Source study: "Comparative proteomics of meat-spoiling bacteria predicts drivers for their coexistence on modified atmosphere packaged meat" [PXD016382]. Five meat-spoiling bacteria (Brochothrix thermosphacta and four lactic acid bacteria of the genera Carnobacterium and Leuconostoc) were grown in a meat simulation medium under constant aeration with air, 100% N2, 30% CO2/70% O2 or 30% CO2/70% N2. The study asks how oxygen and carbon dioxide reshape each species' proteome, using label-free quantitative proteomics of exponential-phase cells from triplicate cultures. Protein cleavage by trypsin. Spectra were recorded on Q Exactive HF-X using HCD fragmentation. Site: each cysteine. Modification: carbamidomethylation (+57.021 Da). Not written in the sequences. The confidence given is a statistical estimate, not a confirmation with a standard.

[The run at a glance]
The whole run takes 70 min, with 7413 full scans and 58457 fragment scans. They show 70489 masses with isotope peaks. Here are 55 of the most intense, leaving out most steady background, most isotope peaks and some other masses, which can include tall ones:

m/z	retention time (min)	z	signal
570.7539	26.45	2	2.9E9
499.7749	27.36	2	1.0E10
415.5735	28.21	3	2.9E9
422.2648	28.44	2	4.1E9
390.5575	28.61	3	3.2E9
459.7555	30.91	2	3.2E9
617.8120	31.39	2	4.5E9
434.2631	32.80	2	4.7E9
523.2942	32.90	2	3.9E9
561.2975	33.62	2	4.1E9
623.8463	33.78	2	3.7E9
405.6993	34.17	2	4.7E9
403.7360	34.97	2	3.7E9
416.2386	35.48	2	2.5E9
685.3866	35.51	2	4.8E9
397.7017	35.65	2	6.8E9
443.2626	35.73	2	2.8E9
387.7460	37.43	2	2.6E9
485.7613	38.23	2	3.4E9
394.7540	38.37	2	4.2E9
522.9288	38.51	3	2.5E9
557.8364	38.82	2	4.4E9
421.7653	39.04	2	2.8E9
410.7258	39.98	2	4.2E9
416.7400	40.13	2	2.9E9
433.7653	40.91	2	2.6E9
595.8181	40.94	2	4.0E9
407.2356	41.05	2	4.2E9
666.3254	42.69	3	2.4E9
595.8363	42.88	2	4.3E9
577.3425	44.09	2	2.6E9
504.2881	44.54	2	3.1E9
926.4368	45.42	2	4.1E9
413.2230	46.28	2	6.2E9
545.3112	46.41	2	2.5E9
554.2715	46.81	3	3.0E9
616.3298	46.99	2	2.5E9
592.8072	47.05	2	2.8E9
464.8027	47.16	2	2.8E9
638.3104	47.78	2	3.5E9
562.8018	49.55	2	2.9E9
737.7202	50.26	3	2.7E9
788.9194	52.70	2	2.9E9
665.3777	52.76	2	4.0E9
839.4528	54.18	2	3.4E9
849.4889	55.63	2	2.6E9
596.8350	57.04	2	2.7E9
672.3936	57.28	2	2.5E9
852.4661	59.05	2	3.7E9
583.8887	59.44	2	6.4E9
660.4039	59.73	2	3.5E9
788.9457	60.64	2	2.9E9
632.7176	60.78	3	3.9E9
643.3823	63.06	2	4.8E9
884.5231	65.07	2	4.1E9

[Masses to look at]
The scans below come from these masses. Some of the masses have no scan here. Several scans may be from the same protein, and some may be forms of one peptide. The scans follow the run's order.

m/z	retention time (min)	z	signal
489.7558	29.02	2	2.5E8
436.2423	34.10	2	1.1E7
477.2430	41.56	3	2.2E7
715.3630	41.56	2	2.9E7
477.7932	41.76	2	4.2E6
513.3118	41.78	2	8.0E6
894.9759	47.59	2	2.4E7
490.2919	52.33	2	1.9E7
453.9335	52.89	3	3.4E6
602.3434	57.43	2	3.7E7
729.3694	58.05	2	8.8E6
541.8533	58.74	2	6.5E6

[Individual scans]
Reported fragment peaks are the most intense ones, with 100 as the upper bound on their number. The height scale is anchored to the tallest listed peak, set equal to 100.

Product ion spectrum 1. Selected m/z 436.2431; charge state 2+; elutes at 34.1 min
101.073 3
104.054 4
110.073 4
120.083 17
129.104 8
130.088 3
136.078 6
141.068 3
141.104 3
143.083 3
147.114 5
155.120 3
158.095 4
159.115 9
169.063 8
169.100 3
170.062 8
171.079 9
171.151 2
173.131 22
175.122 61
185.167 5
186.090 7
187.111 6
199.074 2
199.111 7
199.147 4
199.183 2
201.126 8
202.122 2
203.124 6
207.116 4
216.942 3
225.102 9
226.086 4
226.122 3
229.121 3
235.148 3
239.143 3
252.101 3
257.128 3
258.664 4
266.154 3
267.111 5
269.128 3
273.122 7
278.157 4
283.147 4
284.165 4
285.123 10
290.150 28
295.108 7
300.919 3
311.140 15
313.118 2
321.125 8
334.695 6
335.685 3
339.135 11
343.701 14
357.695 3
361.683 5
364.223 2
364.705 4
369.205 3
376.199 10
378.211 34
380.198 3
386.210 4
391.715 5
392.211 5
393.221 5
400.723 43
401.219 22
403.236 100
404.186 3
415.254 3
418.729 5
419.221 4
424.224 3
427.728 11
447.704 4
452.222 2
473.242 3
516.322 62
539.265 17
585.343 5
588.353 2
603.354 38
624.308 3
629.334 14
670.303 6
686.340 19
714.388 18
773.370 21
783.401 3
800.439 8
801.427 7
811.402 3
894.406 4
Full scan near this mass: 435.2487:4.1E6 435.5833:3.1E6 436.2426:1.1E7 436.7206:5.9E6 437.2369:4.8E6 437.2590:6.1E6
Candidates: not identified

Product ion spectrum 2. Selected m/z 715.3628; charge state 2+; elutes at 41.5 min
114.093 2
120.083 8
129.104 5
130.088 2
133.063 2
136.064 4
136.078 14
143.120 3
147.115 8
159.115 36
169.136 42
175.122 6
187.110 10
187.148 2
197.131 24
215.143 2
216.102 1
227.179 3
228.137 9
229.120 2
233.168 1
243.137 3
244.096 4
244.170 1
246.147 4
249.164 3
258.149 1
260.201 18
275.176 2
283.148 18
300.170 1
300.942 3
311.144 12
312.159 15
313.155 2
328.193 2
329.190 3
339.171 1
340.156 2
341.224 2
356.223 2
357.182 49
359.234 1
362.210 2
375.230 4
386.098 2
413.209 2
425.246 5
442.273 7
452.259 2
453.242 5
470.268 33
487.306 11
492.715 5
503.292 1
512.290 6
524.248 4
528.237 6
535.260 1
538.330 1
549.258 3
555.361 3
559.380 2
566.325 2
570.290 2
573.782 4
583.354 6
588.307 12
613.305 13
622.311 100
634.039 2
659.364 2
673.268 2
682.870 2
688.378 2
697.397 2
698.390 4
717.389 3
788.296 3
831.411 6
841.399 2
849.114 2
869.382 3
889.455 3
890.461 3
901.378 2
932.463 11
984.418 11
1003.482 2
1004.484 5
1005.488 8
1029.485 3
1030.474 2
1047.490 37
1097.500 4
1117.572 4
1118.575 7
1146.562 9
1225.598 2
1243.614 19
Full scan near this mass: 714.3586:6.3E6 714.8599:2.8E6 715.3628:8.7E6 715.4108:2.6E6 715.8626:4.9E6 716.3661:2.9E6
Candidates:
- SVPVDTDGFHDLK	99%
Annotated peaks: 622.311 y11 2+, 169.136 internal VP-CO, 1047.490 y9, 159.115 a2, 197.131 internal VP, 1243.614 y11, 260.201 y2, 312.159 internal PVD, 613.305 y11-H2O 2+, 932.463 y8, 187.110 b2, 1146.562 y10, 120.083 imm(F), 147.115 y1, 831.411 y7, 512.290 y4, 528.237 internal PVDTD, 129.104 y1-H2O, 573.782 y10 2+, 375.230 y3, 524.248 y9 2+, 1029.485 y9-H2O, 413.209 internal PVDT, 130.088 y1-NH3, 229.120 internal DL, 1225.598 y11-H2O, 659.364 y5

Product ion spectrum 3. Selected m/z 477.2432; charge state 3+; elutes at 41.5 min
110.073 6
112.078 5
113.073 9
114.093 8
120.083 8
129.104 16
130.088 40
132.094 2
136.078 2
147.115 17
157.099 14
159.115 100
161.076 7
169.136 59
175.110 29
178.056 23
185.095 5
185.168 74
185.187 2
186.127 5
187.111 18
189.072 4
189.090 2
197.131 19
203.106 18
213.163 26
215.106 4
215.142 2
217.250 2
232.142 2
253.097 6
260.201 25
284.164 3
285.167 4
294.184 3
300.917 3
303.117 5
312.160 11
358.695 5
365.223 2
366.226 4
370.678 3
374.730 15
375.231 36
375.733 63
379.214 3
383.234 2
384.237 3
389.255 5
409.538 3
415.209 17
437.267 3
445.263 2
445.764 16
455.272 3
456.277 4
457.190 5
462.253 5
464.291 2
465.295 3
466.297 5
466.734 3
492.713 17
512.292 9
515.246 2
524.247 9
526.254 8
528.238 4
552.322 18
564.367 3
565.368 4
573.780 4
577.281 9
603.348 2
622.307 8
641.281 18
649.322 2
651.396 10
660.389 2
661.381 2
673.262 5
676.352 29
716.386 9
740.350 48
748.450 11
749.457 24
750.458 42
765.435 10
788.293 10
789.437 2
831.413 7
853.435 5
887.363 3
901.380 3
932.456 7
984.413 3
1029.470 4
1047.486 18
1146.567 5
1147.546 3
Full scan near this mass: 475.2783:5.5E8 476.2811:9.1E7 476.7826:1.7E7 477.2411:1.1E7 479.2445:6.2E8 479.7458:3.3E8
The same neutral mass as scan 2, at another charge and at about the same time. Recurring here: that scan's y4, y7, y8, y9, y9 2+, y10, y10 2+ and y11 2+.
Candidates:
- SVPVDTDGFHDLK	99%
Annotated peaks: 159.115 a2, 130.088 y1-NH3, 375.231 y3, 260.201 y2, 187.111 b2, 1047.486 y9, 415.209 y11 3+, 147.115 y1, 129.104 y1-H2O, 312.160 internal PVD, 524.247 y9 2+, 716.386 y6, 512.292 y4, 622.307 y11 2+, 120.083 imm(F), 831.413 y7, 932.456 y8, 110.073 imm(H), 1146.567 y10, 358.695 y6 2+, 457.190 internal DGFH, 528.238 internal PVDTD, 573.780 y10 2+, 1029.470 y9-H2O, 284.164 b3, 466.734 y8 2+, 365.223 b4-H2O, 515.246 y9-H2O 2+, 383.234 b4
Another precursor seems to contribute: VIVDM(+15.99)FGR, 2+, precursor 476.76. Ions: 213.163 b2, 232.142 y2, 379.214 y3, 526.254 y4, 641.281 y5, 740.350 y6, 853.435 y7

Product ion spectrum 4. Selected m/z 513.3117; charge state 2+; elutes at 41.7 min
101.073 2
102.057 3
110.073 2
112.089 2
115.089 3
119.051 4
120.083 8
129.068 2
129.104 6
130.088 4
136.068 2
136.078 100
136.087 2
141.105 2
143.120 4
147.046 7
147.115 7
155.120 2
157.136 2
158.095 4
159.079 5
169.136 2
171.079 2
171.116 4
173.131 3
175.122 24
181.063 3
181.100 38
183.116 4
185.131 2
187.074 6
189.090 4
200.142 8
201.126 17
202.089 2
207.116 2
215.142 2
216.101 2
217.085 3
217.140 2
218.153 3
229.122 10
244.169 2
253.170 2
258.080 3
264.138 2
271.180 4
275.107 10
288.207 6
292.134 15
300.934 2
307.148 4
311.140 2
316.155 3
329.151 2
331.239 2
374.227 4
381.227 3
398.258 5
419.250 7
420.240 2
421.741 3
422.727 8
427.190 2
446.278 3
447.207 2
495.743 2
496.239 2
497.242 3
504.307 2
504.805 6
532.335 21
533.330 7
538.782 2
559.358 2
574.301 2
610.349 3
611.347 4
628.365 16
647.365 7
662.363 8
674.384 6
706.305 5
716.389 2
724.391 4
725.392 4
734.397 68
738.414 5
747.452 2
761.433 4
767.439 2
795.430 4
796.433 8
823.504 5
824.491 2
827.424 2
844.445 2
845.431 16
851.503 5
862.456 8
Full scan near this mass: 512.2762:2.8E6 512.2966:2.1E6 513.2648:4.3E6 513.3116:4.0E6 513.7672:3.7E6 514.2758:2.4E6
Candidates:
- AGLRPGWLR	90%
Annotated peaks: 175.122 y1, 628.365 y5, 504.805 p-NH3 2+, 288.207 y2, 738.414 b7, 823.504 a8, 851.503 b8, 398.258 b4, 271.180 y2-NH3, 158.095 y1-NH3, 611.347 y5-NH3, 381.227 b4-NH3, 767.439 y6-NH3, 504.307 p-H2O 2+, 101.073 a2, 112.089 imm(R-NH3), 129.068 b2
Another precursor seems to contribute: YQSDLMIR, 2+, precursor 513.27. Ions: 292.134 b2, 419.250 y3, 532.335 y4, 647.365 y5, 734.397 y6, 862.456 y7

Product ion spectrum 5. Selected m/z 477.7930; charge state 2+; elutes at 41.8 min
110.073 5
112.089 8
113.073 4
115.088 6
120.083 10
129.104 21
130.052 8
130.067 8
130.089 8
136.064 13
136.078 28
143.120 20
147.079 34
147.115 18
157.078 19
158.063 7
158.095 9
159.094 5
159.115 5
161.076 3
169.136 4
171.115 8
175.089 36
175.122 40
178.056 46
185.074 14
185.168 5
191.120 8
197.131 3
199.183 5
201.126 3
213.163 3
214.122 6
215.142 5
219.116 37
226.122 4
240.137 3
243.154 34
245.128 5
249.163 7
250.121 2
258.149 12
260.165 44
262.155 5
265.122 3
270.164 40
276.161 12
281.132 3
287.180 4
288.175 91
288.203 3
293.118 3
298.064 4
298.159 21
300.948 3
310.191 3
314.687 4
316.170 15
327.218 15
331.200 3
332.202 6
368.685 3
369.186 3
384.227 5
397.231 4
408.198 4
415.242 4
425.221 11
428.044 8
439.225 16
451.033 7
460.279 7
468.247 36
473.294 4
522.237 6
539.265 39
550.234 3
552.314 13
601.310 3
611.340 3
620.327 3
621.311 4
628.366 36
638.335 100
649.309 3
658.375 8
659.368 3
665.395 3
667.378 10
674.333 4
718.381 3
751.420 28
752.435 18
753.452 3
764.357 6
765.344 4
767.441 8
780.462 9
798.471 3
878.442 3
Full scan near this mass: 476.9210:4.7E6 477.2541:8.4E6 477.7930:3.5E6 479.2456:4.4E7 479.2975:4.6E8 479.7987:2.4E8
Candidates: no reliable match

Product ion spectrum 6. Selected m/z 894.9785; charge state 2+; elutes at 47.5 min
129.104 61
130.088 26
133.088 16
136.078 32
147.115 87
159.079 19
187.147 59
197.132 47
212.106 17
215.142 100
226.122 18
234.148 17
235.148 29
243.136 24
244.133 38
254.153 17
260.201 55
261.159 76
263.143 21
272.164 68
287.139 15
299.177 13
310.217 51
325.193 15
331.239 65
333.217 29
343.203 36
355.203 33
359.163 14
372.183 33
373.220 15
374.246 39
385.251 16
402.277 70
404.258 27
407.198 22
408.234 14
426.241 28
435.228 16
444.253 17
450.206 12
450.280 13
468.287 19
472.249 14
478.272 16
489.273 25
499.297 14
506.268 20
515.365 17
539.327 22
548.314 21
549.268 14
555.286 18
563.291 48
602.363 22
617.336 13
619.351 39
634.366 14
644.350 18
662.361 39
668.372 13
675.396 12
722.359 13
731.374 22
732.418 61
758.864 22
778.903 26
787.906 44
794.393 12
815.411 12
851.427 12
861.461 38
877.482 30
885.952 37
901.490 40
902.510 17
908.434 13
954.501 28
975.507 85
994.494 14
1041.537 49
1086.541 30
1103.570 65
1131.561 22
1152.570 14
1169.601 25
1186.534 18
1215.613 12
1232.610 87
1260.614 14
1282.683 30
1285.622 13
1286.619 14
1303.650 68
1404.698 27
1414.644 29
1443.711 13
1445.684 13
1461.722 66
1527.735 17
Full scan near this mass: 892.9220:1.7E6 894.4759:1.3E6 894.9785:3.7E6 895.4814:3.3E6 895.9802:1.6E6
Candidates:
- ITIGTAEQNEGCIAALK	99%
Annotated peaks: 215.142 b2, 147.115 y1, 1232.610 y11, 975.507 y9, 402.277 y4, 272.164 internal TIG, 1303.650 y12, 1461.722 y14, 331.239 y3, 1103.570 y10, 129.104 y1-H2O, 732.418 y7, 187.147 a2, 260.201 y2, 310.217 b3-H2O, 197.132 b2-H2O, 787.906 y15 2+, 861.461 y8, 343.203 internal IGTA, 1086.541 y10-NH3, 1404.698 y13, 130.088 y1-NH3, 778.903 y15-H2O 2+, 539.327 b6-H2O, 159.079 internal GT, 468.287 b5-H2O, 254.153 internal TIG-H2O, 515.365 y5, 385.251 b4, 1286.619 y12-NH3, 359.163 internal GTAE, 722.359 y14-H2O 2+, 1443.711 y14-H2O, 668.372 b7-H2O, 675.396 y6

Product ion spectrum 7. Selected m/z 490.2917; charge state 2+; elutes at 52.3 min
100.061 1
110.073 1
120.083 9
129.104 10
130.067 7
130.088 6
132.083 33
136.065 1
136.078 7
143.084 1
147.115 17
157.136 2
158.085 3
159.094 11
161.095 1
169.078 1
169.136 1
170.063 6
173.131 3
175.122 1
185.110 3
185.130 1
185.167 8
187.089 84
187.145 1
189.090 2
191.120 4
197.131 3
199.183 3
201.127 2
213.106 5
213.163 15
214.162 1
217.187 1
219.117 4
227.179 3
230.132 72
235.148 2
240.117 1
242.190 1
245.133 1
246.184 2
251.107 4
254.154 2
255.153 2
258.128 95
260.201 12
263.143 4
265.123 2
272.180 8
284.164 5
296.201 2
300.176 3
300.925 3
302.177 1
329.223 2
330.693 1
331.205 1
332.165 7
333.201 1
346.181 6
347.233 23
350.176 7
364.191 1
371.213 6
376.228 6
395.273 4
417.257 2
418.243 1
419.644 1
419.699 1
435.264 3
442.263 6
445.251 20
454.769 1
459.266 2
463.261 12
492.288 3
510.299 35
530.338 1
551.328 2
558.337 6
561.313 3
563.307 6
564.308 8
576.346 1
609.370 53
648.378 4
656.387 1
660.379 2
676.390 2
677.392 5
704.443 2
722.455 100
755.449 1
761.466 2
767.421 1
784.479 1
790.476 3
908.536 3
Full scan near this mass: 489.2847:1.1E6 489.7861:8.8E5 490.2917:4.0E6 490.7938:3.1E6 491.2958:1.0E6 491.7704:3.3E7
Candidates:
- AWIVYSIK	99%
Annotated peaks: 722.455 y6, 258.128 b2, 230.132 a2, 609.370 y5, 510.299 y4, 347.233 y3, 147.115 y1, 213.163 internal IV, 260.201 y2, 463.261 internal IVYS, 159.094 imm(W), 129.104 y1-H2O, 272.180 internal WI-CO, 185.167 internal IV-CO, 332.165 internal VYS-H2O, 136.078 imm(Y), 350.176 internal VYS, 371.213 b3, 376.228 internal IVY, 130.088 y1-NH3, 346.181 internal YSI-H2O, 251.107 internal YS, 263.143 internal VY, 492.288 y4-H2O, 173.131 internal SI-CO, 300.176 internal WI, 908.536 y7, 235.148 internal VY-CO, 704.443 y6-H2O, 201.127 internal SI, 329.223 y3-H2O, 242.190 y2-H2O, 240.117 b2-H2O, 454.769 y7 2+, 364.191 internal YSI

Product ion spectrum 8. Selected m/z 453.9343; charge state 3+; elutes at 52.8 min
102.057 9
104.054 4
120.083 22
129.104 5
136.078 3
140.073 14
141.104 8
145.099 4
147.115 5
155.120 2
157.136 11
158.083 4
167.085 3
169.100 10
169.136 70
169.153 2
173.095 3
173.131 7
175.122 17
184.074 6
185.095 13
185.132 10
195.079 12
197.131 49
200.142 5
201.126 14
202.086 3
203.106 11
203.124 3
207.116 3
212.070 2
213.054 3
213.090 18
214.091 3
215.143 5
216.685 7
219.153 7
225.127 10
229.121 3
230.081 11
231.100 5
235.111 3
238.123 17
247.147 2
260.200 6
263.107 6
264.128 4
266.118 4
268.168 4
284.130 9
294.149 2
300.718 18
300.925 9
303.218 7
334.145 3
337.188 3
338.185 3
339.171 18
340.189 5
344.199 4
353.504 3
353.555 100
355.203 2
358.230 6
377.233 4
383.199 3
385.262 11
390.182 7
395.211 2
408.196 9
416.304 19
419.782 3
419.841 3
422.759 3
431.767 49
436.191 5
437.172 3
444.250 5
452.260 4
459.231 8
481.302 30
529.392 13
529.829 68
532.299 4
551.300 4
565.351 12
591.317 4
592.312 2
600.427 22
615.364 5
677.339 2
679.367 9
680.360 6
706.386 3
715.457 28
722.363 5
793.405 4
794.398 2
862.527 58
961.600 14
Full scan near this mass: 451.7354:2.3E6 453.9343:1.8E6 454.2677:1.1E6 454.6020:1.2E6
Candidates:
- ETAPVFDALLKR	99%
Annotated peaks: 353.555 y9 3+, 169.136 internal PV-CO, 529.829 y9 2+, 862.527 y7, 431.767 y7 2+, 197.131 internal PV, 481.302 y8 2+, 715.457 y6, 120.083 imm(F), 600.427 y5, 416.304 y3, 213.090 b2-H2O, 300.718 y5 2+, 175.122 y1, 961.600 y8, 529.392 y4, 565.351 y10 2+, 203.106 a2, 157.136 internal AL-CO, 185.132 internal AL, 169.100 internal AP, 284.130 b3-H2O, 102.057 a1, 141.104 internal AP-CO, 459.231 internal PVFD, 303.218 y2, 219.153 internal VF-CO, 358.230 y6 2+, 263.107 internal FD, 231.100 b2, 200.142 y3-NH3 2+, 377.233 y10 3+, 145.099 internal TA-CO, 268.168 internal APV, 235.111 internal FD-CO, 214.091 b2-H2O iso1, 173.095 internal TA, 422.759 y7-H2O 2+, 334.145 internal FDA, 247.147 internal VF

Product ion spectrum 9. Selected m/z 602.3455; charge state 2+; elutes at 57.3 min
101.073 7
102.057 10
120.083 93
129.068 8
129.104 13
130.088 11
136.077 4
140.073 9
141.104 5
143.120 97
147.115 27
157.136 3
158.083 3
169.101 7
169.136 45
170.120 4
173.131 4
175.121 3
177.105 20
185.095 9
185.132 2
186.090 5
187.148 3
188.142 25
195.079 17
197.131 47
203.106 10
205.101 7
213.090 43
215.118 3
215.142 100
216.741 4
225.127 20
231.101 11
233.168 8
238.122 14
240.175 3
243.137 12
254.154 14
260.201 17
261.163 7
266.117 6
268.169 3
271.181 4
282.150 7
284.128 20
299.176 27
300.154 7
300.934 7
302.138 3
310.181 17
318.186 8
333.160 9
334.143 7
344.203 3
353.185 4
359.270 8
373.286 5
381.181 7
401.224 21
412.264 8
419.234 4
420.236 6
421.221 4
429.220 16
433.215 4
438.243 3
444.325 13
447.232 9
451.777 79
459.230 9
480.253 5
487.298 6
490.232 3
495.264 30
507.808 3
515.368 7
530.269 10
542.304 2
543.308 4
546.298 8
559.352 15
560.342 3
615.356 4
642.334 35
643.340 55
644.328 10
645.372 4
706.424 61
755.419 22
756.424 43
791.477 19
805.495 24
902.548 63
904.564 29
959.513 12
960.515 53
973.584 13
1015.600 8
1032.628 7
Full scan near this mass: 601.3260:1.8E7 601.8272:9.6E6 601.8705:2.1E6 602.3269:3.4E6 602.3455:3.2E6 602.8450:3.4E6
Compared with scan 8, this peptide measures about 156.10 Da lighter. The peaks in common include scan 8's b2. Moved by the same mass: scan 8's y2 to 147.115 (y1 here), y3 to 260.201 (y2 here), y4 to 373.286 (y3 here), y5 to 444.325 (y4 here), y6 to 559.352 (y5 here).
Candidates:
- ETAPVFDALLK	99%
Annotated peaks: 120.083 imm(F), 451.777 y8 2+, 902.548 y8, 706.424 y6, 213.090 b2-H2O, 147.115 y1, 805.495 y7, 284.128 b3-H2O, 260.201 y2, 559.352 y5, 973.584 y9, 444.325 y4, 129.104 y1-H2O, 231.101 b2, 130.088 y1-NH3, 530.269 internal PVFDA, 203.106 a2, 102.057 a1, 459.230 internal PVFD, 447.232 internal FDAL, 334.143 internal FDA, 381.181 b4-H2O, 487.298 y9 2+, 373.286 y3, 480.253 b5-H2O, 433.215 internal VFDA, 344.203 internal PVF, 302.138 b3, 268.169 internal APV

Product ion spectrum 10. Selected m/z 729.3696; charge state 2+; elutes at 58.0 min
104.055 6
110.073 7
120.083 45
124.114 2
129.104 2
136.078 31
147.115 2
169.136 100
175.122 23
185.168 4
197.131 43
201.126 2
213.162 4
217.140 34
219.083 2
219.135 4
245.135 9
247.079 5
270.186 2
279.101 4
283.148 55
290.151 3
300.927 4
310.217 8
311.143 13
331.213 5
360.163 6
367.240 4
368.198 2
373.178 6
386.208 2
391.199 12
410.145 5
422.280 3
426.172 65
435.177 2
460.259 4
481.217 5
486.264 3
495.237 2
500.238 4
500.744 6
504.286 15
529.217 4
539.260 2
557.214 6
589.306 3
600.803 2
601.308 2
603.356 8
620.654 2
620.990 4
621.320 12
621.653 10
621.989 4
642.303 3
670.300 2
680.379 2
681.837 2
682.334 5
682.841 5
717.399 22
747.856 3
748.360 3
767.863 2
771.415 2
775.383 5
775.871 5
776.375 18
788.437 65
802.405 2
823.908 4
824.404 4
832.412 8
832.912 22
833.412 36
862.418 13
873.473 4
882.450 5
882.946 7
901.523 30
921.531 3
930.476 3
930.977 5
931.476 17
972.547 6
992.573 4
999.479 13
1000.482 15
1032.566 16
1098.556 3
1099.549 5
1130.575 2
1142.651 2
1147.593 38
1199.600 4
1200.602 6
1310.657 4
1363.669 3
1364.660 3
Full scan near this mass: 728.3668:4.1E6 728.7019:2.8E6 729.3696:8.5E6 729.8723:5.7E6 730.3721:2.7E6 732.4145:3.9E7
Candidates:
- FYDMIANVITDR	99%
Annotated peaks: 788.437 y7, 426.172 b3, 283.148 a2, 120.083 imm(F), 1147.593 y10, 217.140 internal MI-CO, 136.078 imm(Y), 901.523 y8, 175.122 y1, 717.399 y6, 1032.566 y9, 504.286 y4, 311.143 b2, 391.199 y3, 245.135 internal MI, 603.356 y5, 104.055 imm(M), 360.163 internal DMI, 557.214 b4, 410.145 internal YDM, 247.079 internal DM, 279.101 internal YD, 185.168 internal VI-CO, 529.217 a4, 1310.657 y11, 213.162 internal VI, 290.151 y2, 642.303 a5, 771.415 y7-NH3, 386.208 y7-NH3 2+, 670.300 b5, 1130.575 y10-NH3, 219.083 internal DM-CO
Another precursor seems to contribute: SDLGIVEQIVEQK, 2+, precursor 729.41. Ions: 147.115 y1, 373.178 b4, 486.264 b5, 972.547 y8, 1142.651 y10

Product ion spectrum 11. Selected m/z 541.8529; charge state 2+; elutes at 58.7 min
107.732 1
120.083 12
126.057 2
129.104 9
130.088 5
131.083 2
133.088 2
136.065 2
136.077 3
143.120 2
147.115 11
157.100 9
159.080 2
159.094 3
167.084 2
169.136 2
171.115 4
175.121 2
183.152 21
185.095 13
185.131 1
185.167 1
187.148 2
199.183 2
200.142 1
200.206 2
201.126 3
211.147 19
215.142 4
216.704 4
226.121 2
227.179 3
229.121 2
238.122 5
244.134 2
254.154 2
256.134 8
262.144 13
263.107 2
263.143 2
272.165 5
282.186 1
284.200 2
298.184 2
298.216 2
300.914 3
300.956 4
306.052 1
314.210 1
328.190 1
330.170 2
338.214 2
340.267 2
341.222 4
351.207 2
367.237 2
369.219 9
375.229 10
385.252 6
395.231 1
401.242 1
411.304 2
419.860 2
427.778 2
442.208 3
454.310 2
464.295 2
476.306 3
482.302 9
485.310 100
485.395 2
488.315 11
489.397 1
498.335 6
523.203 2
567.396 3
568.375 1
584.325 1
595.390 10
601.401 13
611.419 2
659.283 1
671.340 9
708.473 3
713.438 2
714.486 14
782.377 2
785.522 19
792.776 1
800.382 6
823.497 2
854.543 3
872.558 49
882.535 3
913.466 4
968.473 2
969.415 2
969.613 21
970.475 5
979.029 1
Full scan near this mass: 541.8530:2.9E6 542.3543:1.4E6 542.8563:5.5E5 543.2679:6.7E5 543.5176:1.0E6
Candidates:
- LPSALLLLDK	99%
Annotated peaks: 485.310 y9 2+, 872.558 y8, 183.152 a2, 969.613 y9, 785.522 y7, 211.147 b2, 714.486 y6, 185.095 internal PS, 601.401 y5, 262.144 y2, 488.315 y4, 147.115 y1, 375.229 y3, 595.390 b6, 369.219 b4, 129.104 y1-H2O, 482.302 b5, 157.100 internal PS-CO, 256.134 internal PSA, 385.252 internal SALL, 238.122 internal PSA-H2O, 130.088 y1-NH3, 272.165 internal SAL, 341.222 a4, 708.473 b7, 854.543 y8-H2O, 227.179 internal LL, 476.306 y9-H2O 2+, 201.126 internal LD-CO, 567.396 a6, 411.304 internal ALLL, 229.121 internal LD, 167.084 internal PS-H2O, 159.080 internal SA, 464.295 b5-H2O, 199.183 internal LL-CO, 454.310 a5, 351.207 b4-H2O, 298.184 b3, 131.083 internal SA-CO, 254.154 internal SAL-H2O, 298.216 internal ALL, 427.778 y8-H2O 2+, 340.267 internal LLL, 244.134 y2-H2O, 185.131 internal AL
Another precursor seems to contribute: LGLEWFYR, 2+, precursor 542.29. Ions: 171.115 b2, 175.121 y1, 284.200 b3, 671.340 y4, 800.382 y5, 913.466 y6

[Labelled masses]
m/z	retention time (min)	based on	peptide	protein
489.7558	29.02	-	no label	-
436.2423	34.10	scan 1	no label	-
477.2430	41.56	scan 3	SVPVDTDGFHDLK	hisC
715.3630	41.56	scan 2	SVPVDTDGFHDLK	hisC
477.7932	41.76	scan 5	no label	-
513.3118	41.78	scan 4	AGLRPGWLR	hisC
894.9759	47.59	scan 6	ITIGTAEQNEGCIAALK	hisC
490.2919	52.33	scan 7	AWIVYSIK	Uncharacterized protein (A0A1D2LE98)
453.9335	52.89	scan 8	ETAPVFDALLKR	hisC
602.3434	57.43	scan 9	ETAPVFDALLK	hisC
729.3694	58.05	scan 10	FYDMIANVITDR	Uncharacterized protein (A0A1D2LE98)
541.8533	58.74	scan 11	LPSALLLLDK	Uncharacterized protein (A0A1D2LE98)

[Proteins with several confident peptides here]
- Scans 2, 3, 4, 6, 8 and 9: 5 peptides of Histidinol-phosphate aminotransferase (hisC, A0A1D2LKE4). These scans cover residues 131-143, 312-323 and 329-354 of its 359 residues.
- Scans 7, 10 and 11: 3 peptides of Uncharacterized protein (BTBSAS_10172, A0A1D2LE98). These scans cover residues 42-51, 152-163 and 243-250 of its 258 residues.